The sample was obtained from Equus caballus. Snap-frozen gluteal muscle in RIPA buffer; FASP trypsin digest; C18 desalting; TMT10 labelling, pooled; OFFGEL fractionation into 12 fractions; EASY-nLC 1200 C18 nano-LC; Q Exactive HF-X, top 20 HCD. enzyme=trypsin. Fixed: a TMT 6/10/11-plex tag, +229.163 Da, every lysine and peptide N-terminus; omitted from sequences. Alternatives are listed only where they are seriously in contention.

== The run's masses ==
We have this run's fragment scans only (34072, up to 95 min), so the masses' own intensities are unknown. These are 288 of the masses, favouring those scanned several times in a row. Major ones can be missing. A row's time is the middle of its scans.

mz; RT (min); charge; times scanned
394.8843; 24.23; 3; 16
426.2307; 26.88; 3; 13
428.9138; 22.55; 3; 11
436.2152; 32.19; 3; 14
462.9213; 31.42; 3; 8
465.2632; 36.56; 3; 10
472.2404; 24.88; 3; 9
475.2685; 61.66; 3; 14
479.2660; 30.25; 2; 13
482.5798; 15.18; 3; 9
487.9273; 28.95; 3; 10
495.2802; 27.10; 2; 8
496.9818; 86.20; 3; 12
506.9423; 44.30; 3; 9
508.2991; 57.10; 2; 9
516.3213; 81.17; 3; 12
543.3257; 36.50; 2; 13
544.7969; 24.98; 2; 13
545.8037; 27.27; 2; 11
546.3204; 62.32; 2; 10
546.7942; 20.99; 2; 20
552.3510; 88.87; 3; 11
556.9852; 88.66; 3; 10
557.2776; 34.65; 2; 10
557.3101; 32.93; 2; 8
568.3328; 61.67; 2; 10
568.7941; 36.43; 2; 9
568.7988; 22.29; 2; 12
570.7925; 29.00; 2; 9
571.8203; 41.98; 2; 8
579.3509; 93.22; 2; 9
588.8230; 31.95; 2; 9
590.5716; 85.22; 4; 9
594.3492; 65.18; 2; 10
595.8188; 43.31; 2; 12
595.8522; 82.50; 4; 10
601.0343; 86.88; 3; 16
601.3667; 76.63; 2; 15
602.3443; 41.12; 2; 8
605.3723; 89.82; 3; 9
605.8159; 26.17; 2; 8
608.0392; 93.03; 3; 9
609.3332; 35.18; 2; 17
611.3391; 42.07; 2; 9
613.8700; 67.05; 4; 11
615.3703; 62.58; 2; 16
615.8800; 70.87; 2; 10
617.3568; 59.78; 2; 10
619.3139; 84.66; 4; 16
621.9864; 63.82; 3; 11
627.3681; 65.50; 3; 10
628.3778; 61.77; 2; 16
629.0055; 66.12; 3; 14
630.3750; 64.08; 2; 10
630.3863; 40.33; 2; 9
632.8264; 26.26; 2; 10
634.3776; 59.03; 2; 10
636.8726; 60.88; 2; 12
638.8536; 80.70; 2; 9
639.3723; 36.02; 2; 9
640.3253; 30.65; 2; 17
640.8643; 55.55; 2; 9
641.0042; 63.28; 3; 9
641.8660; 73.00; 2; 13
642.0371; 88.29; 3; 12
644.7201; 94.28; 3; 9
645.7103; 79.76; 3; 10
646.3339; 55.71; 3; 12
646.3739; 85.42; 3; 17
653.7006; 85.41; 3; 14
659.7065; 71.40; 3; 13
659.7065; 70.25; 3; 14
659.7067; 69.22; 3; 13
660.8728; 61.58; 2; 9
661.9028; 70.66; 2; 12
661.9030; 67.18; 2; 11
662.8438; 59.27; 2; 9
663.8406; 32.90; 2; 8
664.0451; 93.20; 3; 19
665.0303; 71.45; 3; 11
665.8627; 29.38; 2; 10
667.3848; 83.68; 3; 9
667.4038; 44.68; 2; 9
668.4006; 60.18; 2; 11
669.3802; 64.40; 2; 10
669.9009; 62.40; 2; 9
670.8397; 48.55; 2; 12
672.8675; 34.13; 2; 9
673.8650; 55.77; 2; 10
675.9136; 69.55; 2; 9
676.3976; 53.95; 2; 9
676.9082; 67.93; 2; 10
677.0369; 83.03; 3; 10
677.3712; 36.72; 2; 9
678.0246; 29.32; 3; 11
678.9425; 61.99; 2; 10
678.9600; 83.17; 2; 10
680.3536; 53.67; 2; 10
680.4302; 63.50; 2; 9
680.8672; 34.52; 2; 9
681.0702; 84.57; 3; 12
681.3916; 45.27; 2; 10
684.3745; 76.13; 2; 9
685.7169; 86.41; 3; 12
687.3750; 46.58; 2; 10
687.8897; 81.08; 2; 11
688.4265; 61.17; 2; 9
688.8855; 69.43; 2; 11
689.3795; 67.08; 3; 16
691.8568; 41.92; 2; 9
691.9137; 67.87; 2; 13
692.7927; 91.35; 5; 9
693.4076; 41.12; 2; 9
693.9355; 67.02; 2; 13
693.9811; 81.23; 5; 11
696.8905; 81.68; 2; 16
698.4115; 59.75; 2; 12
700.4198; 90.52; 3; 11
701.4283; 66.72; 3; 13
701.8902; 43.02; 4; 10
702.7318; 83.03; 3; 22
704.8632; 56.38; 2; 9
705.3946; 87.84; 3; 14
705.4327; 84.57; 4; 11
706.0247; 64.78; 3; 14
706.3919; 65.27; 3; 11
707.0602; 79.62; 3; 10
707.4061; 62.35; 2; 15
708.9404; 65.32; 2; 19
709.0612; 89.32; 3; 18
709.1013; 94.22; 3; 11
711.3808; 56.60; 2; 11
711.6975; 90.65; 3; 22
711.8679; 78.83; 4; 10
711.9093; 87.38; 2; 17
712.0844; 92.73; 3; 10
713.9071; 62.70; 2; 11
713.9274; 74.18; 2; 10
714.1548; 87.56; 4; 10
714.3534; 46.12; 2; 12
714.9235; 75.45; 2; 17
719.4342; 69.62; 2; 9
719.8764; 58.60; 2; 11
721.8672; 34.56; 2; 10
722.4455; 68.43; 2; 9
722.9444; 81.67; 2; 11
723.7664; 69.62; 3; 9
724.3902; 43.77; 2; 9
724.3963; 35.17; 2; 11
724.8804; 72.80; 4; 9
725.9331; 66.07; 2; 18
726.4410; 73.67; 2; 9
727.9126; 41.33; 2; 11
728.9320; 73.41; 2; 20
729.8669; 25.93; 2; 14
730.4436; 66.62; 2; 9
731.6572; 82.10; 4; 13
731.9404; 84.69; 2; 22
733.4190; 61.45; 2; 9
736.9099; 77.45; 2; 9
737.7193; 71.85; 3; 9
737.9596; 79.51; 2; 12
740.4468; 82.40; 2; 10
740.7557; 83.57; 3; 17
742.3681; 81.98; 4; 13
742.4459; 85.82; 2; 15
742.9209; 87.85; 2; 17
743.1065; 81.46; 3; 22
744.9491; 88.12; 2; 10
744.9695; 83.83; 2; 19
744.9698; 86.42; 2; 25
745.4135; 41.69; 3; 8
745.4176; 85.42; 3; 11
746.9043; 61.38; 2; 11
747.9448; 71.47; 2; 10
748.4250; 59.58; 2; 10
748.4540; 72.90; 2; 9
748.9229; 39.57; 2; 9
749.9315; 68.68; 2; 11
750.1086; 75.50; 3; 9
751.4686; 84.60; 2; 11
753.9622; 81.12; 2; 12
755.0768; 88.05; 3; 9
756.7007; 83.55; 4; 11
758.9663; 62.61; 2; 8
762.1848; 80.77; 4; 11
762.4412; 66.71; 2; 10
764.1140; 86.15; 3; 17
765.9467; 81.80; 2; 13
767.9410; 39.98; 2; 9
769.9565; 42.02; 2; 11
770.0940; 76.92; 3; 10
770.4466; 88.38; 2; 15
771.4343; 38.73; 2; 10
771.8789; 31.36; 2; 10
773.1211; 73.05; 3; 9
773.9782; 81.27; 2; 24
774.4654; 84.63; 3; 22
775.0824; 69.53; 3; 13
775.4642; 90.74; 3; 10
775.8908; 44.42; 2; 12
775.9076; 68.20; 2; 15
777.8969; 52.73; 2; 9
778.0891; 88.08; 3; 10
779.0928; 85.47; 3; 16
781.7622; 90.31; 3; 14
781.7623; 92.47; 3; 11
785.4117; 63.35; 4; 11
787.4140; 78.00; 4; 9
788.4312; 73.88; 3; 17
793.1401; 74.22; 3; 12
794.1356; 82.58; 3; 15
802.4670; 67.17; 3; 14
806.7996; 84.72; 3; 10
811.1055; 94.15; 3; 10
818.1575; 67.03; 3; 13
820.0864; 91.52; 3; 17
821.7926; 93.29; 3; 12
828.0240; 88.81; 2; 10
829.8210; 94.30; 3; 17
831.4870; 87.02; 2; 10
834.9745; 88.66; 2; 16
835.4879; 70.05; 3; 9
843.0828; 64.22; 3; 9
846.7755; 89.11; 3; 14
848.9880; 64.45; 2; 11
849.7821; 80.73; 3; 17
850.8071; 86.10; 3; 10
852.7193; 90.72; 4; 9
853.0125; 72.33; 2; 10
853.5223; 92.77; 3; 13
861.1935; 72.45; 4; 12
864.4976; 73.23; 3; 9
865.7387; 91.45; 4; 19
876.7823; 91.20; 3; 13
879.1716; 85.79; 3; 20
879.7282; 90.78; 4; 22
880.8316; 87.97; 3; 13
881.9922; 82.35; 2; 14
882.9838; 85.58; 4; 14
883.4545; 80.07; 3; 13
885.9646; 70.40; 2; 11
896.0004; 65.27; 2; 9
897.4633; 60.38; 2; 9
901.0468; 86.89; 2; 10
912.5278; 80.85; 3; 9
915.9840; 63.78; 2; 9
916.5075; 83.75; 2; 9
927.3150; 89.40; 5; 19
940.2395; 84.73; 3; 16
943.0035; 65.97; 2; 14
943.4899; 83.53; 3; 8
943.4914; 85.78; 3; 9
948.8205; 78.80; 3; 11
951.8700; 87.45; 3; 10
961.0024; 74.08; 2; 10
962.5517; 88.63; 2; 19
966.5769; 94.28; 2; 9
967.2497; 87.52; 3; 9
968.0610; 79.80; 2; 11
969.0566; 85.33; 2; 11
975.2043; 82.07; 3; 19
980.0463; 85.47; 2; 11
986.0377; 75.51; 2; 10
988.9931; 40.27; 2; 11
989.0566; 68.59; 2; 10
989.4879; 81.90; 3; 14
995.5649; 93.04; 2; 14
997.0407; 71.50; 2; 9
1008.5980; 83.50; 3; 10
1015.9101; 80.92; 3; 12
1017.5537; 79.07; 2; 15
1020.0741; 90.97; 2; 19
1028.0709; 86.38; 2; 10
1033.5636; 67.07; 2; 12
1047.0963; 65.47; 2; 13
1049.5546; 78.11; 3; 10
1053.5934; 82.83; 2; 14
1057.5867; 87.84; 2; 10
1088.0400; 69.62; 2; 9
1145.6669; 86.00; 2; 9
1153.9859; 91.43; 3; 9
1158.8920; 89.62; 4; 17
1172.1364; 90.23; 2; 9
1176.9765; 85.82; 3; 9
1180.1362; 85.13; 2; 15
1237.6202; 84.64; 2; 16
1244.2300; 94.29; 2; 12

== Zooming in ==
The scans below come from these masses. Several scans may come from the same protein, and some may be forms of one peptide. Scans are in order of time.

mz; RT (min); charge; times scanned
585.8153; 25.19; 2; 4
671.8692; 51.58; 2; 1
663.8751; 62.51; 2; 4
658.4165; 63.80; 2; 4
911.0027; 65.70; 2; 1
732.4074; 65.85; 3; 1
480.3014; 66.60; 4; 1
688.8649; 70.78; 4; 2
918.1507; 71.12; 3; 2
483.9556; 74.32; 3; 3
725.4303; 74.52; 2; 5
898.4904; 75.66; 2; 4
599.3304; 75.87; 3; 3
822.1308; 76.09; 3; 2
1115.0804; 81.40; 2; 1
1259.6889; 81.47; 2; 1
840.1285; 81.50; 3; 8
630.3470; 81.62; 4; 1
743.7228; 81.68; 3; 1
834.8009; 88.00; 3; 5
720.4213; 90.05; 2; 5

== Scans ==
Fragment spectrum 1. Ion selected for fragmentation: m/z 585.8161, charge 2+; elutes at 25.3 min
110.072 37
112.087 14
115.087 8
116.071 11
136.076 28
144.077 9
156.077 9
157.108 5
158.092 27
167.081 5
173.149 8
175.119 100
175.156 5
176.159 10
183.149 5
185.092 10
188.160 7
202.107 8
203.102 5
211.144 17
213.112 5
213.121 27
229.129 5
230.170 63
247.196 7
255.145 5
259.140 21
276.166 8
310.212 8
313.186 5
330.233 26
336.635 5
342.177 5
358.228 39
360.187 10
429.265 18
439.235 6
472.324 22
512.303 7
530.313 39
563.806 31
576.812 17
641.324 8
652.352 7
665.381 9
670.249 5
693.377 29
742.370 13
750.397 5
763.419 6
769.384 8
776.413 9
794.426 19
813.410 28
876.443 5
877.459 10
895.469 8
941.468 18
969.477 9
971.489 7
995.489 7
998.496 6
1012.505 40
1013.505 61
Possible sequences:
1. QATYTTTR | 99%
Source protein: Mitochondrial 2-oxoglutarate/malate carrier protein (SLC25A11, A0A9L0RFG6)
Annotated peaks: y1+ = 175.119, y2+ = 276.166, y5+ = 641.324, y6+ = 742.370, y7+ = 813.410, b1+ = 358.228, b2+ = 429.265, b3+ = 530.313, b4+ = 693.377, b5+ = 794.426, b6+ = 895.469, y1-H2O+ = 157.108, y1-NH3+ = 158.092, y2-NH3+ = 259.140, y3-NH3+ = 360.187, b3-H2O+ = 512.303, b5-H2O+ = 776.413, b6-H2O+ = 877.459, a1+ = 330.233, a4+ = 665.381, precursor-H2O++ = 576.812, int TT-H2O = 185.092, int TT = 203.102, R-NH3 immonium = 112.087, Y immonium = 136.076, tag ion = 230.170

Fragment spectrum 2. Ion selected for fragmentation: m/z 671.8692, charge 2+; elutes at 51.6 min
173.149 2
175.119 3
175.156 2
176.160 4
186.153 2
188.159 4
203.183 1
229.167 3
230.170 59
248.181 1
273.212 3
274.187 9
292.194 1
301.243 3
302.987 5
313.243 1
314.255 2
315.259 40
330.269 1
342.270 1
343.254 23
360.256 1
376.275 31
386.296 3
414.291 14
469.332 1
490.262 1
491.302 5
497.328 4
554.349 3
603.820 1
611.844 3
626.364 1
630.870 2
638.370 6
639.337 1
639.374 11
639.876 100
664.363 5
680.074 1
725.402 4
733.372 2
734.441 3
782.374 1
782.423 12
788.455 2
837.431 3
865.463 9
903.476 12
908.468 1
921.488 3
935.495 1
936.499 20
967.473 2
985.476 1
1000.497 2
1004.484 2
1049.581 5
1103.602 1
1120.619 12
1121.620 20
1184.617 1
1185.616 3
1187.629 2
Possible sequences:
1. IAM[Oxidation]GSFDK | 99%
Source protein: Medium-chain specific acyl-CoA dehydrogenase, mitochondrial (ACADM, A0A3Q2H5D7)
Annotated peaks: y1+ = 376.275, y2+ = 491.302, y3+ = 638.370, y4+ = 725.402, y5+ = 782.423, y7+ = 1000.497, b1+ = 343.254, b2+ = 414.291, b7+ = 967.473, y6-CH4SO+ = 865.463, y7-CH4SO+ = 936.499, b3-CH4SO+ = 497.328, b4-CH4SO+ = 554.349, b6-CH4SO+ = 788.455, b7-CH4SO+ = 903.476, a1+ = 315.259, a2+ = 386.296, precursor-CH4SO++ = 639.876, tag ion = 230.170

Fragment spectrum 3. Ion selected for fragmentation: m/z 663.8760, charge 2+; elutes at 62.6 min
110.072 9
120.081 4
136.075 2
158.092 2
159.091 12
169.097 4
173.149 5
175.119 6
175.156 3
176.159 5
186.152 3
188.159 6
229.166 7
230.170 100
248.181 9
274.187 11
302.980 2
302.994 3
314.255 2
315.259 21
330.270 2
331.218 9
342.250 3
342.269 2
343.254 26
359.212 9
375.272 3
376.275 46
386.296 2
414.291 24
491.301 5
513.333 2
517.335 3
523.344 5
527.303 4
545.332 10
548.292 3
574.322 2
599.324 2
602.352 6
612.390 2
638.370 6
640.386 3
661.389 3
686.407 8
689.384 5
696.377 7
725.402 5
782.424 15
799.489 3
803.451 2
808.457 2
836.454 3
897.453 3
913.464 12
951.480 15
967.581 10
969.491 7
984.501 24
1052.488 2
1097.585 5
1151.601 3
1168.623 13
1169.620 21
Relative to scan 2, the neutral mass is about 15.99 Da lighter. Shared peaks include that scan's b1+, b2+, y1+, y2+, y3+, y4+ and y5+. Moved by the same mass: scan 2's b7+ to 951.480, y7+ to 984.501.
Possible sequences:
1. IAMGSFDK | 99%
Source protein: Medium-chain specific acyl-CoA dehydrogenase, mitochondrial (ACADM, A0A3Q2H5D7)
Annotated peaks: y1+ = 376.275, y2+ = 491.301, y3+ = 638.370, y4+ = 725.402, y5+ = 782.424, y6+ = 913.464, y7+ = 984.501, b1+ = 343.254, b2+ = 414.291, b3+ = 545.332, b4+ = 602.352, b5+ = 689.384, b6+ = 836.454, b7+ = 951.480, a1+ = 315.259, a2+ = 386.296, a3+ = 517.335, a5+ = 661.389, a6+ = 808.457, F immonium = 120.081, tag ion = 230.170

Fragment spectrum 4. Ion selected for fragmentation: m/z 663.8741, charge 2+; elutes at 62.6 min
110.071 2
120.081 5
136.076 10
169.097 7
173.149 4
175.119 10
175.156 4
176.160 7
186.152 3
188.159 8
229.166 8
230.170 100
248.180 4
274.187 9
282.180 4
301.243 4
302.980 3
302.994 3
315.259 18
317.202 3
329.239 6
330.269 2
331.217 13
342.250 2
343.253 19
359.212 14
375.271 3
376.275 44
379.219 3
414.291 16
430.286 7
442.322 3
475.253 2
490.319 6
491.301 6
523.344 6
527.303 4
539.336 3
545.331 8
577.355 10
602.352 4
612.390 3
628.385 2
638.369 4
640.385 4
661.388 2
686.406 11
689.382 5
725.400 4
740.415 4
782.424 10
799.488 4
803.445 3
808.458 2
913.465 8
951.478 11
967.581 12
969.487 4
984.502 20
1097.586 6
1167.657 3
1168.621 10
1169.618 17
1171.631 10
Same precursor as scan 3 and at about the same time. Recurring here: scan 3's b7+, y1+, y2+, y3+, y4+, y5+, y6+ and y7+.
Possible sequences:
1. IAMGSFDK | 99%
Source protein: Medium-chain specific acyl-CoA dehydrogenase, mitochondrial (ACADM, A0A3Q2H5D7)
Annotated peaks: y1+ = 376.275, y2+ = 491.301, y3+ = 638.369, y4+ = 725.400, y5+ = 782.424, y6+ = 913.465, y7+ = 984.502, b1+ = 343.253, b2+ = 414.291, b3+ = 545.331, b4+ = 602.352, b5+ = 689.382, b7+ = 951.478, a1+ = 315.259, a5+ = 661.388, F immonium = 120.081, tag ion = 230.170

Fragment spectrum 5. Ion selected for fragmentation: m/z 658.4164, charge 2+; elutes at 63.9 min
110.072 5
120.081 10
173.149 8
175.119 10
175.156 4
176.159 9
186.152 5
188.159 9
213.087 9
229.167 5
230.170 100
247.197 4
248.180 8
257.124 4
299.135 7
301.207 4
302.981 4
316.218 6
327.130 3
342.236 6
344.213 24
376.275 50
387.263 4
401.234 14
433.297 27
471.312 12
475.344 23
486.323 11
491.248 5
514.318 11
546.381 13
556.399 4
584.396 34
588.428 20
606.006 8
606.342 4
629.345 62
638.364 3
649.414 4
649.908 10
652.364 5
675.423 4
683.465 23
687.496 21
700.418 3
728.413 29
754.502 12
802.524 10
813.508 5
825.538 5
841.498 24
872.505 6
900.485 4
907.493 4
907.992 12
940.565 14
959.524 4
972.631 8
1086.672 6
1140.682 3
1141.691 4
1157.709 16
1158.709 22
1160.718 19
Possible sequences:
1. NGLDVLVK | 99%
Source protein: Mitochondrial 2-oxoglutarate/malate carrier protein (SLC25A11, A0A9L0RFG6)
Annotated peaks: y1+ = 376.275, y2+ = 475.344, y3+ = 588.428, y4+ = 687.496, y5+ = 802.524, y7+ = 972.631, b1+ = 344.213, b2+ = 401.234, b3+ = 514.318, b4+ = 629.345, b5+ = 728.413, b6+ = 841.498, b7+ = 940.565, a1+ = 316.218, a3+ = 486.323, a5+ = 700.418, a6+ = 813.508, precursor-H2O++ = 649.414, precursor-NH3++ = 649.908, tag ion = 230.170

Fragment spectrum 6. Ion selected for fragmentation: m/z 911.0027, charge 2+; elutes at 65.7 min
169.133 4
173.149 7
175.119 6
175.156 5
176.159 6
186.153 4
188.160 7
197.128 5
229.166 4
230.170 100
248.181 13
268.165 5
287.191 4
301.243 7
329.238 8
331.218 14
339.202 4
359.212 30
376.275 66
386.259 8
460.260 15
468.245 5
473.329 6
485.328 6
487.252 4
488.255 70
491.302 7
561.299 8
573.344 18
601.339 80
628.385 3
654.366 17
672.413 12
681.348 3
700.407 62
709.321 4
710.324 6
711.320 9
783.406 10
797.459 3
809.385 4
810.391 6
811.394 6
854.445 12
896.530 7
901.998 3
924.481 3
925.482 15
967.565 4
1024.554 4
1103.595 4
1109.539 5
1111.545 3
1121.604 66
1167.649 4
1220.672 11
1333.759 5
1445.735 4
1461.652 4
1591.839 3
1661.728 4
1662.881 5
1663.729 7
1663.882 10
Possible sequences:
1. EEIVPVAAEYDK | 99%
Source protein: Medium-chain specific acyl-CoA dehydrogenase, mitochondrial (ACADM, A0A3Q2H5D7)
Annotated peaks: y1+ = 376.275, y2+ = 491.302, y3+ = 654.366, y4+ = 783.406, y5+ = 854.445, y6+ = 925.482, y7+ = 1024.554, y8+ = 1121.604, y9+ = 1220.672, y10+ = 1333.759, b1+ = 359.212, b2+ = 488.255, b3+ = 601.339, b4+ = 700.407, b5+ = 797.459, b6+ = 896.530, b7+ = 967.565, b9+ = 1167.649, b11+ = 1445.735, y8-H2O+ = 1103.595, a1+ = 331.218, a2+ = 460.260, a3+ = 573.344, a4+ = 672.413, precursor-H2O++ = 901.998, int VP-CO = 169.133, int VP = 197.128, int PVA = 268.165, int PVAA = 339.202, int PVAAE = 468.245, tag ion = 230.170

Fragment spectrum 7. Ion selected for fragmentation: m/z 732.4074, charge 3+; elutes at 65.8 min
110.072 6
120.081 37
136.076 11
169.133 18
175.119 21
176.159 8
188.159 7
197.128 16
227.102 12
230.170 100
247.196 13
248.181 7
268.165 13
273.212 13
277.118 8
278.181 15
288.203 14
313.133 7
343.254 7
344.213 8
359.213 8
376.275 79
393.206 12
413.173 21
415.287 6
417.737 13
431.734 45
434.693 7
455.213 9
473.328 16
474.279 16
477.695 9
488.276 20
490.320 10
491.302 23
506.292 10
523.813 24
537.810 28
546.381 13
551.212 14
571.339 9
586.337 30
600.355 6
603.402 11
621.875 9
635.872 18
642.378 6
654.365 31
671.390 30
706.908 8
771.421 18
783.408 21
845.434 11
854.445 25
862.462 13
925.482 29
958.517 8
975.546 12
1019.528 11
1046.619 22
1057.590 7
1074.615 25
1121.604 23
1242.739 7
Relative to scan 6, the neutral mass is about 374.21 Da heavier. Shared peaks include scan 6's y1+, y2+, y3+, y4+, y5+, y6+ and y8+. Moved by the same mass: that scan's b2+ to 862.462 (b5+ here), b3+ to 975.546 (b6+ here), b4+ to 1074.615 (b7+ here).
Possible sequences:
1. FAREEIVPVAAEYDK | 99%
Source protein: Medium-chain specific acyl-CoA dehydrogenase, mitochondrial (ACADM, A0A3Q2H5D7)
Annotated peaks: y1+ = 376.275, y2+ = 491.302, y3+ = 654.365, y4+ = 783.408, y5+ = 854.445, y6+ = 925.482, y8+ = 1121.604, b5+ = 862.462, b5++ = 431.734, b6+ = 975.546, b6++ = 488.276, b7+ = 1074.615, b7++ = 537.810, b8++ = 586.337, b9++ = 635.872, b10++ = 671.390, b11++ = 706.908, y2-NH3+ = 474.279, b5-NH3+ = 845.434, b6-NH3+ = 958.517, b7-NH3+ = 1057.590, a7+ = 1046.619, int VP-CO = 169.133, int VP = 197.128, int PVA = 268.165, F immonium = 120.081, Y immonium = 136.076, tag ion = 230.170

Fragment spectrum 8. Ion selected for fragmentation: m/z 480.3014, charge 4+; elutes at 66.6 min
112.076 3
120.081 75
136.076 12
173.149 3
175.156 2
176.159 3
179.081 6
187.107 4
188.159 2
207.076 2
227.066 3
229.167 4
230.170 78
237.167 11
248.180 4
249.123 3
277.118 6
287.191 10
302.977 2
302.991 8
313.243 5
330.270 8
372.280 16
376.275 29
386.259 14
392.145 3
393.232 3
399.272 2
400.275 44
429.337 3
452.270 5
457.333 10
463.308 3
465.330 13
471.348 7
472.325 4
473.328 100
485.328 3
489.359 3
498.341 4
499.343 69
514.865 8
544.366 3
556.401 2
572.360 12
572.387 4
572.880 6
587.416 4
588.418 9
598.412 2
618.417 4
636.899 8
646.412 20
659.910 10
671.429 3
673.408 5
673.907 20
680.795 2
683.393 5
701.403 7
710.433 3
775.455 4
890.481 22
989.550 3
Possible sequences:
1. GIVFEDVKVPK | 99%
Source protein: Medium-chain specific acyl-CoA dehydrogenase, mitochondrial (ACADM, A0A3Q2H5D7)
Annotated peaks: y1+ = 376.275, y2+ = 473.328, y2++ = 237.167, y4++ = 465.330, y5++ = 514.865, y7++ = 636.899, y8++ = 710.433, b1+ = 287.191, b2+ = 400.275, b3+ = 499.343, b4+ = 646.412, b5+ = 775.455, b6+ = 890.481, b7+ = 989.550, b8++ = 673.907, a2+ = 372.280, a3+ = 471.348, a4+ = 618.417, int FE-CO = 249.123, int FE = 277.118, int FED = 392.145, int VK-CO = 429.337, int VK = 457.333, int VKV = 556.401, int DVK = 572.360, int DVKV = 671.429, int EDVK = 701.403, F immonium = 120.081, tag ion = 230.170

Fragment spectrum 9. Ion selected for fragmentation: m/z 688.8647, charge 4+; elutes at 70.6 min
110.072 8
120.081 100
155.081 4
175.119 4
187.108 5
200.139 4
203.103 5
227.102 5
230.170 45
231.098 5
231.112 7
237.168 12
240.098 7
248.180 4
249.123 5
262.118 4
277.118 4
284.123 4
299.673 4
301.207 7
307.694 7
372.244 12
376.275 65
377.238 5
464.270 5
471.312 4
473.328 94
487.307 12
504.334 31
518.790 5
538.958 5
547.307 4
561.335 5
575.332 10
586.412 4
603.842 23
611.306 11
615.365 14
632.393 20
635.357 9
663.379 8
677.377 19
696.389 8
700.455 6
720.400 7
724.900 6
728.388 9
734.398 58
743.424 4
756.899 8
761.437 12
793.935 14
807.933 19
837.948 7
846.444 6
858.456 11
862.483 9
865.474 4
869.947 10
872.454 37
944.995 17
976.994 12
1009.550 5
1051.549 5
Possible sequences:
1. AAPQREPGLGFNFEFTEQQK | 99%
Source protein: Medium-chain specific acyl-CoA dehydrogenase, mitochondrial (ACADM, A0A3Q2H5D7)
Annotated peaks: y1+ = 376.275, y2+ = 504.334, y3+ = 632.393, y4+ = 761.437, y5+ = 862.483, y6+ = 1009.550, b1+ = 301.207, b2+ = 372.244, b8++ = 518.790, b9++ = 575.332, b10++ = 603.842, b11++ = 677.377, b12++ = 734.398, b13++ = 807.933, b14++ = 872.454, y2-NH3+ = 487.307, y3-NH3+ = 615.365, y4-H2O+ = 743.424, b6-NH3+ = 865.474, int PG = 155.081, int TE-CO = 203.103, int EP = 227.102, int TE = 231.098, int FT-H2O = 231.112, int FT = 249.123, int FN = 262.118, int FE = 277.118, int EPG = 284.123, F immonium = 120.081, tag ion = 230.170

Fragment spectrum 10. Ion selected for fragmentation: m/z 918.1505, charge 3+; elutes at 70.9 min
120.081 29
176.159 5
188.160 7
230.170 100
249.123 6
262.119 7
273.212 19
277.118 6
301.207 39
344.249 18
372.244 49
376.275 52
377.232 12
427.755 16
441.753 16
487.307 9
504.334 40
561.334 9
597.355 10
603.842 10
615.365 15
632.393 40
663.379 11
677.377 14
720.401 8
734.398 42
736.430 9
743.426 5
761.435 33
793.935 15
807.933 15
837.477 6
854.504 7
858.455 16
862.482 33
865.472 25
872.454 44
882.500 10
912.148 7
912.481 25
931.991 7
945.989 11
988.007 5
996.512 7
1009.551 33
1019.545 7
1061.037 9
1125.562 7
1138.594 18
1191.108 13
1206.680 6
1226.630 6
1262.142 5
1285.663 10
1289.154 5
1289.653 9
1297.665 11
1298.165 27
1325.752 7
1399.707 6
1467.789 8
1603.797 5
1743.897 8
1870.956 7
Same neutral mass as scan 9, at another charge and at about the same time. The peaks in common include scan 9's b13++, b14++, y1+, y2+, y3+, y4+, y5+ and y6+.
Possible sequences:
1. AAPQREPGLGFNFEFTEQQK | 99%
Source protein: Medium-chain specific acyl-CoA dehydrogenase, mitochondrial (ACADM, A0A3Q2H5D7)
Annotated peaks: y1+ = 376.275, y2+ = 504.334, y3+ = 632.393, y4+ = 761.435, y5+ = 862.482, y6+ = 1009.551, y7+ = 1138.594, y8+ = 1285.663, y9+ = 1399.707, y11+ = 1603.797, y14+ = 1870.956, y18++ = 1191.108, y19++ = 1226.630, b1+ = 301.207, b2+ = 372.244, b4+ = 597.355, b5++ = 377.232, b6+ = 882.500, b6++ = 441.753, b10+ = 1206.680, b10++ = 603.842, b11++ = 677.377, b12+ = 1467.789, b12++ = 734.398, b13++ = 807.933, b14+ = 1743.897, b14++ = 872.454, b15++ = 945.989, b16++ = 996.512, b17++ = 1061.037, y2-NH3+ = 487.307, y3-NH3+ = 615.365, y4-H2O+ = 743.426, b5-NH3+ = 736.430, b6-NH3+ = 865.472, b8-NH3+ = 1019.545, b16-NH3++ = 988.007, a1+ = 273.212, a2+ = 344.249, a6+ = 854.504, precursor-H2O+++ = 912.148, precursor-NH3+++ = 912.481, int FT = 249.123, int FN = 262.119, int FE = 277.118, F immonium = 120.081, tag ion = 230.170

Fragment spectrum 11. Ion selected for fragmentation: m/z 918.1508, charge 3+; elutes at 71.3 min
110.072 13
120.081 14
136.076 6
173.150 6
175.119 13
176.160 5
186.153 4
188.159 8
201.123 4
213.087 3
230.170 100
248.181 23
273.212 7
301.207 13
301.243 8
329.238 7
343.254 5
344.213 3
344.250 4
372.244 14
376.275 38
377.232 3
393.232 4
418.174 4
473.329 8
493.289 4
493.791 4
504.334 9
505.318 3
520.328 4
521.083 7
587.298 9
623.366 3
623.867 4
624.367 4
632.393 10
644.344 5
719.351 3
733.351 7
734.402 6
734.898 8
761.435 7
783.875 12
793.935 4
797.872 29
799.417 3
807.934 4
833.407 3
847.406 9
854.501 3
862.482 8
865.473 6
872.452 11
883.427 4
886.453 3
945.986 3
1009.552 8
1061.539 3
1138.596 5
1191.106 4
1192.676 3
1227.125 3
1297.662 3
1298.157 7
The same neutral mass as scan 9, in a different charge state. The peaks in common include scan 9's b13++, b14++, y1+, y2+, y3+, y4+, y5+ and y6+.
Possible sequences:
1. AAPQREPGLGFNFEFTEQQK | 99%
Source protein: Medium-chain specific acyl-CoA dehydrogenase, mitochondrial (ACADM, A0A3Q2H5D7)
Annotated peaks: y1+ = 376.275, y2+ = 504.334, y3+ = 632.393, y4+ = 761.435, y5+ = 862.482, y6+ = 1009.552, y7+ = 1138.596, y18++ = 1191.106, b1+ = 301.207, b2+ = 372.244, b5++ = 377.232, b12++ = 734.402, b13++ = 807.934, b14++ = 872.452, b15++ = 945.986, b6-NH3+ = 865.473, b13-NH3++ = 799.417, a1+ = 273.212, a2+ = 344.250, F immonium = 120.081, tag ion = 230.170, b12++ M+1 = 734.898

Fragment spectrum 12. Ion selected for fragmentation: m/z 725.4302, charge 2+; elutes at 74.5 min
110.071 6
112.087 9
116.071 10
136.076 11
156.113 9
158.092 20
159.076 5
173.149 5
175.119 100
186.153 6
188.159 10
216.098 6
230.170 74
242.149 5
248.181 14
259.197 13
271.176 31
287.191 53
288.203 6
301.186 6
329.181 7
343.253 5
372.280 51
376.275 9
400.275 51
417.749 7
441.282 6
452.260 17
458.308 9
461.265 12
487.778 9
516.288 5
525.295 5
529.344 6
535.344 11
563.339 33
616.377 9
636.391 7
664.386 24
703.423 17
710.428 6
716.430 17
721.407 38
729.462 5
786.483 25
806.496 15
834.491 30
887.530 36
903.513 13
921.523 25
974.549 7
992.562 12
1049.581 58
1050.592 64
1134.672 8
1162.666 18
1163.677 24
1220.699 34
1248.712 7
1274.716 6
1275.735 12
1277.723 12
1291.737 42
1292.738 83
Possible sequences:
1. GIYTGLSAGLLR | 99%
Source protein: Mitochondrial 2-oxoglutarate/malate carrier protein (SLC25A11, A0A9L0RFG6)
Annotated peaks: y1+ = 175.119, y2+ = 288.203, y4+ = 458.308, y5+ = 529.344, y6+ = 616.377, y7+ = 729.462, y8+ = 786.483, y9+ = 887.530, y10+ = 1050.592, y11+ = 1163.677, b1+ = 287.191, b2+ = 400.275, b3+ = 563.339, b4+ = 664.386, b5+ = 721.407, b6+ = 834.491, b7+ = 921.523, b8+ = 992.562, b9+ = 1049.581, b10+ = 1162.666, y1-NH3+ = 158.092, y2-NH3+ = 271.176, y4-NH3+ = 441.282, b7-H2O+ = 903.513, b8-H2O+ = 974.549, a1+ = 259.197, a2+ = 372.280, a3+ = 535.344, a4+ = 636.391, a6+ = 806.496, a10+ = 1134.672, precursor-H2O++ = 716.430, int TG = 159.076, int SAG = 216.098, int AGL = 242.149, int GLSA = 329.181, R-NH3 immonium = 112.087, Y immonium = 136.076, tag ion = 230.170

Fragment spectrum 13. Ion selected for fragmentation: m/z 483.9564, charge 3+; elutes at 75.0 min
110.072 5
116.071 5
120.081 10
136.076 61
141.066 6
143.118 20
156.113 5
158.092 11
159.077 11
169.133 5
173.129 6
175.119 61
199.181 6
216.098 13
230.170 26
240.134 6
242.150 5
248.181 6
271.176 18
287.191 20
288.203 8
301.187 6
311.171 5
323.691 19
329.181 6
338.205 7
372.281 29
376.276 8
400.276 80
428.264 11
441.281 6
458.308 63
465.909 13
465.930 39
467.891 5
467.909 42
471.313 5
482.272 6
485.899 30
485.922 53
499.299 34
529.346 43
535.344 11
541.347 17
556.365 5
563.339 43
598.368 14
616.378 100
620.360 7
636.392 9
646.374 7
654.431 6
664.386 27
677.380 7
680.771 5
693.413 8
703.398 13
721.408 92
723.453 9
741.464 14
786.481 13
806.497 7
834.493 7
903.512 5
Same neutral mass as scan 12, at another charge and at about the same time. Shared peaks include scan 12's b5+, b6+, y1+, y2+, y4+, y5+, y6+ and y8+.
Possible sequences:
1. GIYTGLSAGLLR | 99%
Source protein: Mitochondrial 2-oxoglutarate/malate carrier protein (SLC25A11, A0A9L0RFG6)
Annotated peaks: y1+ = 175.119, y2+ = 288.203, y4+ = 458.308, y5+ = 529.346, y6+ = 616.378, y8+ = 786.481, b1+ = 287.191, b2+ = 400.276, b3+ = 563.339, b4+ = 664.386, b5+ = 721.408, b6+ = 834.493, y1-NH3+ = 158.092, y2-NH3+ = 271.176, y4-NH3+ = 441.281, y6-H2O+ = 598.368, b4-H2O+ = 646.374, b5-H2O+ = 703.398, b7-H2O+ = 903.512, a2+ = 372.281, a3+ = 535.344, a4+ = 636.392, a5+ = 693.413, a6+ = 806.497, int TG-H2O = 141.066, int TG = 159.077, int SAG = 216.098, int AGL = 242.150, int GLSA = 329.181, Y immonium = 136.076, tag ion = 230.170

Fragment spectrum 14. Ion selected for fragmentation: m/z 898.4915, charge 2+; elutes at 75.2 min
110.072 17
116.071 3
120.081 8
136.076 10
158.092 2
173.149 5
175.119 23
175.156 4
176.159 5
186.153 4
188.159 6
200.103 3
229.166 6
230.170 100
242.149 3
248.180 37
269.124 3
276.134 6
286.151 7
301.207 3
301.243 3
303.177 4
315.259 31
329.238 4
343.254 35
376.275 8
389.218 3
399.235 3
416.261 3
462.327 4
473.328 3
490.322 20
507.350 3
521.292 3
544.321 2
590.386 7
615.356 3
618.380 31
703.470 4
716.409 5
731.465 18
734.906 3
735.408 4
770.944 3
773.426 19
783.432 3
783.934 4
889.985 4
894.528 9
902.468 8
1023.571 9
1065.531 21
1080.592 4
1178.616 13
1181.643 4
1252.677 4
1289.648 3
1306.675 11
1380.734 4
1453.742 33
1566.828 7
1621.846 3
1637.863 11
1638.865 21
Possible sequences:
1. IFQIYEGTAQIQR | 99%
Source protein: Medium-chain specific acyl-CoA dehydrogenase, mitochondrial (ACADM, A0A3Q2H5D7)
Annotated peaks: y1+ = 175.119, y2+ = 303.177, y3+ = 416.261, y4+ = 544.321, y5+ = 615.356, y6+ = 716.409, y7+ = 773.426, y8+ = 902.468, y9+ = 1065.531, y10+ = 1178.616, y11+ = 1306.675, y12+ = 1453.742, b1+ = 343.254, b2+ = 490.322, b3+ = 618.380, b4+ = 731.465, b5+ = 894.528, b6+ = 1023.571, b7+ = 1080.592, b8+ = 1181.643, b9+ = 1252.677, b10+ = 1380.734, y1-NH3+ = 158.092, y2-NH3+ = 286.151, y3-NH3+ = 399.235, y11-NH3+ = 1289.648, a1+ = 315.259, a2+ = 462.327, a3+ = 590.386, a4+ = 703.470, precursor-NH3++ = 889.985, int AQ = 200.103, int QI = 242.149, int FQ = 276.134, int FQI = 389.218, F immonium = 120.081, Y immonium = 136.076, tag ion = 230.170

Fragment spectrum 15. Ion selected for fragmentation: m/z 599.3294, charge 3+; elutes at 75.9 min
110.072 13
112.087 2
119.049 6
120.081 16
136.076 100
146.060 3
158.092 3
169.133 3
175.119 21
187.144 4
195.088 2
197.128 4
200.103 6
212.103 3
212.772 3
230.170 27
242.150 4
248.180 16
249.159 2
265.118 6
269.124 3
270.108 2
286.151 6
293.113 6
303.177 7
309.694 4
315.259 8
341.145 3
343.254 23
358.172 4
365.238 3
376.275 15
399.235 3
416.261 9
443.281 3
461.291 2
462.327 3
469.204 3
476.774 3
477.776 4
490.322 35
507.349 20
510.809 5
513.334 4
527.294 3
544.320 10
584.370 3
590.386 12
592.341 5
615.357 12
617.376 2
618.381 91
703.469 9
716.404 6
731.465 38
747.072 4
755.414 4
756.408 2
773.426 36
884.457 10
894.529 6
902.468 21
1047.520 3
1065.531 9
The same neutral mass as scan 14, in a different charge state. The peaks in common include scan 14's y2+, y3+, y4+, y5+, y6+, y7+, y8+ and y9+.
Possible sequences:
1. IFQIYEGTAQIQR | 99%
Source protein: Medium-chain specific acyl-CoA dehydrogenase, mitochondrial (ACADM, A0A3Q2H5D7)
Annotated peaks: y1+ = 175.119, y2+ = 303.177, y3+ = 416.261, y4+ = 544.320, y5+ = 615.357, y6+ = 716.404, y7+ = 773.426, y8+ = 902.468, y9+ = 1065.531, b1+ = 343.254, b2+ = 490.322, b3+ = 618.381, b4+ = 731.465, b5+ = 894.529, y1-NH3+ = 158.092, y2-NH3+ = 286.151, y3-NH3+ = 399.235, y4-NH3+ = 527.294, y7-H2O+ = 755.414, y8-H2O+ = 884.457, y9-H2O+ = 1047.520, a1+ = 315.259, a2+ = 462.327, a3+ = 590.386, a4+ = 703.469, int AQ = 200.103, int QI = 242.150, int YE-CO = 265.118, int YE = 293.113, int GTAQ = 358.172, R-NH3 immonium = 112.087, F immonium = 120.081, Y immonium = 136.076, tag ion = 230.170

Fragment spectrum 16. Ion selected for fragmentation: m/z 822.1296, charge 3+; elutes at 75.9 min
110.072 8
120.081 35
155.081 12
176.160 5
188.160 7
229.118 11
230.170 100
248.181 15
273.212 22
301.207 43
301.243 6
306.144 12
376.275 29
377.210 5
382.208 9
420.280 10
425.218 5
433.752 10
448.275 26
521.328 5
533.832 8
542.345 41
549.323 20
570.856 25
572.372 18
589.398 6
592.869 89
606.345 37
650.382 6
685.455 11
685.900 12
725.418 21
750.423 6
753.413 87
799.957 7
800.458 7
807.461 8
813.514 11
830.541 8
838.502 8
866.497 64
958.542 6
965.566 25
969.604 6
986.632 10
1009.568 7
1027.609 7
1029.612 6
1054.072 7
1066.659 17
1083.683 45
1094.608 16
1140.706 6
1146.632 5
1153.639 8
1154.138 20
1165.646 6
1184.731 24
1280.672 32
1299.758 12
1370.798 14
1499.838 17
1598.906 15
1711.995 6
Possible sequences:
1. AFTGFIVEADTPGVQIGRK | 99%
Source protein: Medium-chain specific acyl-CoA dehydrogenase, mitochondrial (ACADM, A0A3Q2H5D7)
Annotated peaks: y1+ = 376.275, y3+ = 589.398, y5+ = 830.541, y7+ = 986.632, y8+ = 1083.683, y8++ = 542.345, y9+ = 1184.731, y9++ = 592.869, y10+ = 1299.758, y10++ = 650.382, y11+ = 1370.798, y11++ = 685.900, y12+ = 1499.838, y12++ = 750.423, y13+ = 1598.906, y13++ = 799.957, y14+ = 1711.995, y16++ = 958.542, b1+ = 301.207, b2+ = 448.275, b3+ = 549.323, b4+ = 606.345, b5+ = 753.413, b6+ = 866.497, b7+ = 965.566, b8+ = 1094.608, b9+ = 1165.646, b10+ = 1280.672, y3-NH3+ = 572.372, y4-NH3+ = 685.455, y5-NH3+ = 813.514, y7-NH3+ = 969.604, y8-NH3+ = 1066.659, y8-NH3++ = 533.832, a1+ = 273.212, a2+ = 420.280, a3+ = 521.328, a5+ = 725.418, a6+ = 838.502, int PG = 155.081, int VE = 229.118, int FTG = 306.144, int PGVQ = 382.208, F immonium = 120.081, tag ion = 230.170, y13++ M+1 = 800.458

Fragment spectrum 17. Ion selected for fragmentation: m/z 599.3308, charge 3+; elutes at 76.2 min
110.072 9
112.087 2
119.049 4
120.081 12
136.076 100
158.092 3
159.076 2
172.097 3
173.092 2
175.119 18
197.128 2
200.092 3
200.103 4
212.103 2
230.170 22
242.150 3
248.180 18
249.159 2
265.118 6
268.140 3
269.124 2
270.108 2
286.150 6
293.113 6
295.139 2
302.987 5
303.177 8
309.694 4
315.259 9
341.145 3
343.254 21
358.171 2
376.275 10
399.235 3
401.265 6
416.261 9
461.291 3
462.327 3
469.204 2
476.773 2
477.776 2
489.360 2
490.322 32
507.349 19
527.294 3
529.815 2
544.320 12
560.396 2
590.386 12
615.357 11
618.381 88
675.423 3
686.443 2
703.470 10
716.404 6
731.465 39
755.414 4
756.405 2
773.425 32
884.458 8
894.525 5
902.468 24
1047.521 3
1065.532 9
Same neutral mass as scan 14, in a different charge state. Recurring here: scan 14's y2+, y3+, y4+, y5+, y6+, y7+, y8+ and y9+.
Possible sequences:
1. IFQIYEGTAQIQR | 99%
Source protein: Medium-chain specific acyl-CoA dehydrogenase, mitochondrial (ACADM, A0A3Q2H5D7)
Annotated peaks: y1+ = 175.119, y2+ = 303.177, y3+ = 416.261, y4+ = 544.320, y5+ = 615.357, y6+ = 716.404, y7+ = 773.425, y8+ = 902.468, y9+ = 1065.532, b1+ = 343.254, b2+ = 490.322, b3+ = 618.381, b4+ = 731.465, b5+ = 894.525, y1-NH3+ = 158.092, y2-NH3+ = 286.150, y3-NH3+ = 399.235, y4-NH3+ = 527.294, y7-H2O+ = 755.414, y7-NH3+ = 756.405, y8-H2O+ = 884.458, y9-H2O+ = 1047.521, a1+ = 315.259, a2+ = 462.327, a3+ = 590.386, a4+ = 703.470, int GT = 159.076, int TA = 173.092, int AQ = 200.103, int QI = 242.150, int YE-CO = 265.118, int YE = 293.113, int GTAQ = 358.171, R-NH3 immonium = 112.087, F immonium = 120.081, Y immonium = 136.076, tag ion = 230.170

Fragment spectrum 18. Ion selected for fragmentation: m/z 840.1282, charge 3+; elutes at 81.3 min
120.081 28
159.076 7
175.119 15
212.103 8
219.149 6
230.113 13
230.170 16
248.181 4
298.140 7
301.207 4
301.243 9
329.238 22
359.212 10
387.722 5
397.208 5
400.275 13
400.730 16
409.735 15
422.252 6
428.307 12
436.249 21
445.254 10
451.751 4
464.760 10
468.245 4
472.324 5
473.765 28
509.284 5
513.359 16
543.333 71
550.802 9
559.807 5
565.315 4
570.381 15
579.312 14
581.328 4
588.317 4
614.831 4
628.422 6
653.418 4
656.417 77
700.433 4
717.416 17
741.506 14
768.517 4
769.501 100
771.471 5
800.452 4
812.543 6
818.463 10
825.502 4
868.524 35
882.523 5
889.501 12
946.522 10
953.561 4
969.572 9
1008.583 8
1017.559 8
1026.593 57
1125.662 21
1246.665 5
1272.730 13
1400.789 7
Possible sequences:
1. AVIGM[Oxidation]TAGATGAFVGTPAEVALIR | 99%
Source protein: Mitochondrial 2-oxoglutarate/malate carrier protein (SLC25A11, A0A9L0RFG6)
Annotated peaks: y1+ = 175.119, y4+ = 472.324, y6+ = 700.433, y7+ = 771.471, y8+ = 868.524, y9+ = 969.572, y10+ = 1026.593, y11+ = 1125.662, y12+ = 1272.730, y14+ = 1400.789, b1+ = 301.207, b2+ = 400.275, b3+ = 513.359, b4+ = 570.381, b5+ = 717.416, b6+ = 818.463, b7+ = 889.501, b8+ = 946.522, b9+ = 1017.559, b12+ = 1246.665, y10-H2O+ = 1008.583, b5-CH4SO+ = 653.418, b6-H2O+ = 800.452, b7-CH4SO+ = 825.502, b8-CH4SO+ = 882.523, b9-CH4SO+ = 953.561, int TAG-H2O = 212.103, int TAG = 230.113, int PAE = 298.140, int PAEV = 397.208, int PAEVA = 468.245, int PAEVAL = 581.328, F immonium = 120.081, tag ion = 230.170

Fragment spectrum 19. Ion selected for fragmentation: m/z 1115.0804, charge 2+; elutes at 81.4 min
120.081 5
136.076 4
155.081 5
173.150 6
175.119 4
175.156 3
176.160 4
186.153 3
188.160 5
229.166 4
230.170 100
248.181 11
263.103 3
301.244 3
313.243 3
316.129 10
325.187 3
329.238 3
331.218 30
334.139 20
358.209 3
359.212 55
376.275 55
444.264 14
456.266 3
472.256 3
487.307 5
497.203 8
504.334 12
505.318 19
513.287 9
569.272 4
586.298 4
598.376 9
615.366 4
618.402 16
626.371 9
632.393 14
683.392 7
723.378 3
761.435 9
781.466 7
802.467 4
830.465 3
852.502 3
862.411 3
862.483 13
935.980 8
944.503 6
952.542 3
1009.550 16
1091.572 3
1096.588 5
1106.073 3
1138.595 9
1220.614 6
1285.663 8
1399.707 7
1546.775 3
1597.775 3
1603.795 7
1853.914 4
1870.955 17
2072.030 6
Relative to scan 10, this peptide measures about 523.28 Da lighter. Shared peaks include that scan's y4+, y5+, y6+, y7+, y8+, y9+, y11+ and y14+. Moved by the same mass: that scan's b6+ to 359.212 (b1+ here), b10+ to 683.392 (b5+ here), b12+ to 944.503 (b7+ here), b14+ to 1220.614 (b9+ here).
Possible sequences:
1. EPGLGFNFEFTEQQK | 99%
Source protein: Medium-chain specific acyl-CoA dehydrogenase, mitochondrial (ACADM, A0A3Q2H5D7)
Annotated peaks: y1+ = 376.275, y2+ = 504.334, y3+ = 632.393, y4+ = 761.435, y5+ = 862.483, y6+ = 1009.550, y7+ = 1138.595, y8+ = 1285.663, y9+ = 1399.707, y10+ = 1546.775, y11+ = 1603.795, y14+ = 1870.955, y14++ = 935.980, b1+ = 359.212, b2+ = 456.266, b3+ = 513.287, b4+ = 626.371, b5+ = 683.392, b6+ = 830.465, b7+ = 944.503, b8+ = 1091.572, b9+ = 1220.614, b12+ = 1597.775, y2-NH3+ = 487.307, y3-NH3+ = 615.366, a1+ = 331.218, a4+ = 598.376, a6+ = 802.467, precursor-H2O++ = 1106.073, int PG = 155.081, int PGLG = 325.187, int PGLGF = 472.256, int PGLGFN = 586.298, F immonium = 120.081, tag ion = 230.170

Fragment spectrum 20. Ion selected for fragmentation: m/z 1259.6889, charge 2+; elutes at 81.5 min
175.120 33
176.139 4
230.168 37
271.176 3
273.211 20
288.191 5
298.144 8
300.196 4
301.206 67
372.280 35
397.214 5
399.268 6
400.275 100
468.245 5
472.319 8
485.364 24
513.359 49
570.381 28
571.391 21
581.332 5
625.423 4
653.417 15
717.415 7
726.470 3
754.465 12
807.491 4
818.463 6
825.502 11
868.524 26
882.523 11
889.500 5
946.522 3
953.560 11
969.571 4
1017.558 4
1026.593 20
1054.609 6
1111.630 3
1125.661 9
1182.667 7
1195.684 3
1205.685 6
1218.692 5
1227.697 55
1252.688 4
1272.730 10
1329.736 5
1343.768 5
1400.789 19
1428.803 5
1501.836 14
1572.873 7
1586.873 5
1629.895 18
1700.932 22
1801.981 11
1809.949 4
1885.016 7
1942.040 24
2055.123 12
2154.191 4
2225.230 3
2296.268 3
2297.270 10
The same neutral mass as scan 18, in a different charge state and at about the same time. The peaks in common include scan 18's y1+, y4+, y8+, y9+, y10+, y11+, y12+ and y14+.
Possible sequences:
1. AVIGM[Oxidation]TAGATGAFVGTPAEVALIR | 99%
Source protein: Mitochondrial 2-oxoglutarate/malate carrier protein (SLC25A11, A0A9L0RFG6)
Annotated peaks: y1+ = 175.120, y4+ = 472.319, y5+ = 571.391, y8+ = 868.524, y9+ = 969.571, y10+ = 1026.593, y11+ = 1125.661, y12+ = 1272.730, y13+ = 1343.768, y14+ = 1400.789, y15+ = 1501.836, y16+ = 1572.873, y17+ = 1629.895, y18+ = 1700.932, y19+ = 1801.981, b1+ = 301.206, b2+ = 400.275, b3+ = 513.359, b4+ = 570.381, b5+ = 717.415, b6+ = 818.463, b7+ = 889.500, b8+ = 946.522, b9+ = 1017.558, y2-NH3+ = 271.176, y20-CH4SO+ = 1885.016, y21-CH4SO+ = 1942.040, y22-CH4SO+ = 2055.123, y23-CH4SO+ = 2154.191, b5-CH4SO+ = 653.417, b6-CH4SO+ = 754.465, b7-CH4SO+ = 825.502, b8-CH4SO+ = 882.523, b9-CH4SO+ = 953.560, b10-CH4SO+ = 1054.609, b11-CH4SO+ = 1111.630, b12-CH4SO+ = 1182.667, b13-CH4SO+ = 1329.736, b14-CH4SO+ = 1428.803, b16-CH4SO+ = 1586.873, a1+ = 273.211, a2+ = 372.280, a3+ = 485.364, precursor-CH4SO++ = 1227.697, int PAEVA = 468.245, int PAEVAL = 581.332, tag ion = 230.168

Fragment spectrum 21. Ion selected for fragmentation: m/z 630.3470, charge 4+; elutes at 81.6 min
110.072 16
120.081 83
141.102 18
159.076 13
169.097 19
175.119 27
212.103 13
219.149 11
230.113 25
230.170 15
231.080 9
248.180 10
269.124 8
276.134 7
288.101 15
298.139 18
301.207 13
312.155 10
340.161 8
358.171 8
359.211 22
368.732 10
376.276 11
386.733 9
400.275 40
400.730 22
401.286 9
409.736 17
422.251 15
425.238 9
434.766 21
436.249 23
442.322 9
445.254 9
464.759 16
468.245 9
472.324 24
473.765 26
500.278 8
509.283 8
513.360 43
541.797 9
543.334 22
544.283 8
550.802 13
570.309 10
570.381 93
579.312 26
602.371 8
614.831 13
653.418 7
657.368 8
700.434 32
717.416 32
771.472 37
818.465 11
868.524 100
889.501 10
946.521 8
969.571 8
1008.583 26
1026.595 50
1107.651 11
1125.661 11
The same neutral mass as scan 18, at another charge and at about the same time. Recurring here: scan 18's y1+, y4+, y6+, y7+, y8+, y9+, y10+ and y11+.
Possible sequences:
1. AVIGM[Oxidation]TAGATGAFVGTPAEVALIR | 99%
Source protein: Mitochondrial 2-oxoglutarate/malate carrier protein (SLC25A11, A0A9L0RFG6)
Annotated peaks: y1+ = 175.119, y3+ = 401.286, y4+ = 472.324, y6+ = 700.434, y7+ = 771.472, y8+ = 868.524, y8++ = 434.766, y9+ = 969.571, y10+ = 1026.595, y11+ = 1125.661, b1+ = 301.207, b2+ = 400.275, b3+ = 513.360, b4+ = 570.381, b5+ = 717.416, b6+ = 818.465, b7+ = 889.501, b8+ = 946.521, y10-H2O+ = 1008.583, y11-H2O+ = 1107.651, b5-CH4SO+ = 653.418, int PA-CO = 141.102, int TG = 159.076, int PA = 169.097, int TAG-H2O = 212.103, int TAG = 230.113, int GAF = 276.134, int PAE = 298.139, int PAEVA = 468.245, F immonium = 120.081, tag ion = 230.170

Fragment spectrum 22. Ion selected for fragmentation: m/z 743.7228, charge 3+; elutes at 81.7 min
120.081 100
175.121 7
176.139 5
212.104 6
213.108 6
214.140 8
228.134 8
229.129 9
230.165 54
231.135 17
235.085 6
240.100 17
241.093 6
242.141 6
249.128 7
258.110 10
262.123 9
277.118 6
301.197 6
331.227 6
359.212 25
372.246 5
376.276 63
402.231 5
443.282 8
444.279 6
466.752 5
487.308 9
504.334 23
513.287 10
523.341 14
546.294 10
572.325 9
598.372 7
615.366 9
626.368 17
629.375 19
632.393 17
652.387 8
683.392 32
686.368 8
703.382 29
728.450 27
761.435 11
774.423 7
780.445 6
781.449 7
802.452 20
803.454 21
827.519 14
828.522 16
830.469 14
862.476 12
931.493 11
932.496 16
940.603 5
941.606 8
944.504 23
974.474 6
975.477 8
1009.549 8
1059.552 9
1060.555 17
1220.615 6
The same neutral mass as scan 19, at another charge and at about the same time. Shared peaks include that scan's b7+, b9+, y1+, y2+, y3+, y4+, y5+ and y6+.
Possible sequences:
1. EPGLGFNFEFTEQQK | 99%
Source protein: Medium-chain specific acyl-CoA dehydrogenase, mitochondrial (ACADM, A0A3Q2H5D7)
Annotated peaks: y1+ = 376.276, y2+ = 504.334, y3+ = 632.393, y4+ = 761.435, y5+ = 862.476, y6+ = 1009.549, b1+ = 359.212, b3+ = 513.287, b4+ = 626.368, b5+ = 683.392, b6+ = 830.469, b7+ = 944.504, b9+ = 1220.615, y2-NH3+ = 487.308, y3-NH3+ = 615.366, a4+ = 598.372, int GLG = 228.134, int EQ = 258.110, int FE = 277.118, F immonium = 120.081
Likely also present: AAAEGGSSNVFSM[Oxidation]FDQTQIQEFK, 4+, precursor 742.36. Ions: b2+ = 372.246, b3+ = 443.282, y2+ = 523.341, b4+ = 572.325, y3+ = 652.387, b6+ = 686.368, y4+ = 780.445, b9+ = 974.474

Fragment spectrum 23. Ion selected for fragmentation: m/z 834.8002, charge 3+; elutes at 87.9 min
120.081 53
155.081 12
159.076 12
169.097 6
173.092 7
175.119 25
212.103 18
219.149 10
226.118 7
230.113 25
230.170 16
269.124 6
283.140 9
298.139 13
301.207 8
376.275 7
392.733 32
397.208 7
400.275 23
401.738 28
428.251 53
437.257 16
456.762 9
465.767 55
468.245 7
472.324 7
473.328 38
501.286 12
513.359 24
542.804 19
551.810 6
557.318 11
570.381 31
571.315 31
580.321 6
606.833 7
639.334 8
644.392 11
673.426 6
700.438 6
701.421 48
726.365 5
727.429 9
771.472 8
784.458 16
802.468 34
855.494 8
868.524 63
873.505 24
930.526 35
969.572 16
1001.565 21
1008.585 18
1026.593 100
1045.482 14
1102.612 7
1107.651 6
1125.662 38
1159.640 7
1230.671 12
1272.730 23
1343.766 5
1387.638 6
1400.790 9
Compared with scan 21, the neutral mass is about 15.98 Da lighter. The peaks in common include scan 21's y1+, y4+, y6+, y7+, y8+, y9+, y10+ and y11+. Moved by the same mass: that scan's b5+ to 701.421, b6+ to 802.468, b7+ to 873.505, b8+ to 930.526.
Possible sequences:
1. AVIGMTAGATGAFVGTPAEVALIR | 99%
Source protein: Mitochondrial 2-oxoglutarate/malate carrier protein (SLC25A11, A0A9L0RFG6)
Annotated peaks: y1+ = 175.119, y4+ = 472.324, y6+ = 700.438, y7+ = 771.472, y8+ = 868.524, y9+ = 969.572, y10+ = 1026.593, y11+ = 1125.662, y12+ = 1272.730, y13+ = 1343.766, y14+ = 1400.790, b1+ = 301.207, b2+ = 400.275, b3+ = 513.359, b4+ = 570.381, b5+ = 701.421, b6+ = 802.468, b7+ = 873.505, b8+ = 930.526, b9+ = 1001.565, b10+ = 1102.612, b11+ = 1159.640, b12+ = 1230.671, y10-H2O+ = 1008.585, y11-H2O+ = 1107.651, b6-H2O+ = 784.458, b7-H2O+ = 855.494, a5+ = 673.426, int TA-H2O = 155.081, int TG = 159.076, int PA = 169.097, int TA = 173.092, int TAG-H2O = 212.103, int TAG = 230.113, int PAE = 298.139, int PAEV = 397.208, int PAEVA = 468.245, F immonium = 120.081, tag ion = 230.170

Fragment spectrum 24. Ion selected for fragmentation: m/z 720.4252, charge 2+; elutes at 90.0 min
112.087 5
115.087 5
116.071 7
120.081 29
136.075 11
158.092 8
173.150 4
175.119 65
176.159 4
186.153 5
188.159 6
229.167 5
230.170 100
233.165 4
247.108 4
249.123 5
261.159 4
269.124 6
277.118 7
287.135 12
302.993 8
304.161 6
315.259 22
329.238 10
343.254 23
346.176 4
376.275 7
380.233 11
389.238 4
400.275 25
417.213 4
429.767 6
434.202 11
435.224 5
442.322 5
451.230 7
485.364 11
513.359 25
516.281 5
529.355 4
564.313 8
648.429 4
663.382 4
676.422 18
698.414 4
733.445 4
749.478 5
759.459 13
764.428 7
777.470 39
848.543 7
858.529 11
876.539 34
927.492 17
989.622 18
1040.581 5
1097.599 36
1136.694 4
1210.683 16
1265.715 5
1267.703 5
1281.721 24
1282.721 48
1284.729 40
Possible sequences:
1. LGIYTVLFER | 99%
Source protein: Mitochondrial 2-oxoglutarate/malate carrier protein (SLC25A11, A0A9L0RFG6)
Annotated peaks: y1+ = 175.119, y2+ = 304.161, y3+ = 451.230, y4+ = 564.313, y5+ = 663.382, y6+ = 764.428, y7+ = 927.492, y8+ = 1040.581, y9+ = 1097.599, b1+ = 343.254, b2+ = 400.275, b3+ = 513.359, b4+ = 676.422, b5+ = 777.470, b6+ = 876.539, b7+ = 989.622, b8+ = 1136.694, y1-NH3+ = 158.092, y2-NH3+ = 287.135, y3-NH3+ = 434.202, b5-H2O+ = 759.459, b6-H2O+ = 858.529, a1+ = 315.259, a3+ = 485.364, a4+ = 648.429, a5+ = 749.478, a6+ = 848.543, int LF-CO = 233.165, int FE-CO = 249.123, int LF = 261.159, int FE = 277.118, int GIYT = 435.224, R-NH3 immonium = 112.087, F immonium = 120.081, Y immonium = 136.075, tag ion = 230.170

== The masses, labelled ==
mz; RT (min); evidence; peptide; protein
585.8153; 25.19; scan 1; QATYTTTR; SLC25A11
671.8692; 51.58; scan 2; IAM[Oxidation]GSFDK; ACADM
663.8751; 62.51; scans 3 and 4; IAMGSFDK; ACADM
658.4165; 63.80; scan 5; NGLDVLVK; SLC25A11
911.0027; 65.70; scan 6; EEIVPVAAEYDK; ACADM
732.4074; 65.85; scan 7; FAREEIVPVAAEYDK; ACADM
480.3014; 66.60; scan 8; GIVFEDVKVPK; ACADM
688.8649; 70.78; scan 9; AAPQREPGLGFNFEFTEQQK; ACADM
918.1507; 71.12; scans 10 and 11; AAPQREPGLGFNFEFTEQQK; ACADM
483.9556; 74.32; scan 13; GIYTGLSAGLLR; SLC25A11
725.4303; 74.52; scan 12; GIYTGLSAGLLR; SLC25A11
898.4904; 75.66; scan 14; IFQIYEGTAQIQR; ACADM
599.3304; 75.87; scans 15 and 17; IFQIYEGTAQIQR; ACADM
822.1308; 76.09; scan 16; AFTGFIVEADTPGVQIGRK; ACADM
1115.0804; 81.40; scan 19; EPGLGFNFEFTEQQK; ACADM
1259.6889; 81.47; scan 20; AVIGM[Oxidation]TAGATGAFVGTPAEVALIR; SLC25A11
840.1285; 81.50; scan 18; AVIGM[Oxidation]TAGATGAFVGTPAEVALIR; SLC25A11
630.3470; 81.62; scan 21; AVIGM[Oxidation]TAGATGAFVGTPAEVALIR; SLC25A11
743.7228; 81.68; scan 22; EPGLGFNFEFTEQQK; ACADM
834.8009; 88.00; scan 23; AVIGMTAGATGAFVGTPAEVALIR; SLC25A11
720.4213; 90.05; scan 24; LGIYTVLFER; SLC25A11

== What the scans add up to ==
- Scans 1, 5, 12, 13, 18, 20, 21, 23 and 24: 5 peptides of Mitochondrial 2-oxoglutarate/malate carrier protein (SLC25A11, A0A9L0RFG6). These scans cover residues 137-166, 181-204 and 319-326 of its 372 residues.
- Scans 2, 3, 4, 6, 7, 8, 9, 10, 11, 14, 15, 16, 17, 19 and 22: 8 peptides of Medium-chain specific acyl-CoA dehydrogenase, mitochondrial (ACADM, A0A3Q2H5D7). These scans cover residues 32-51, 60-74, 223-241, 254-264, 277-284 and 401-413 of its 426 residues.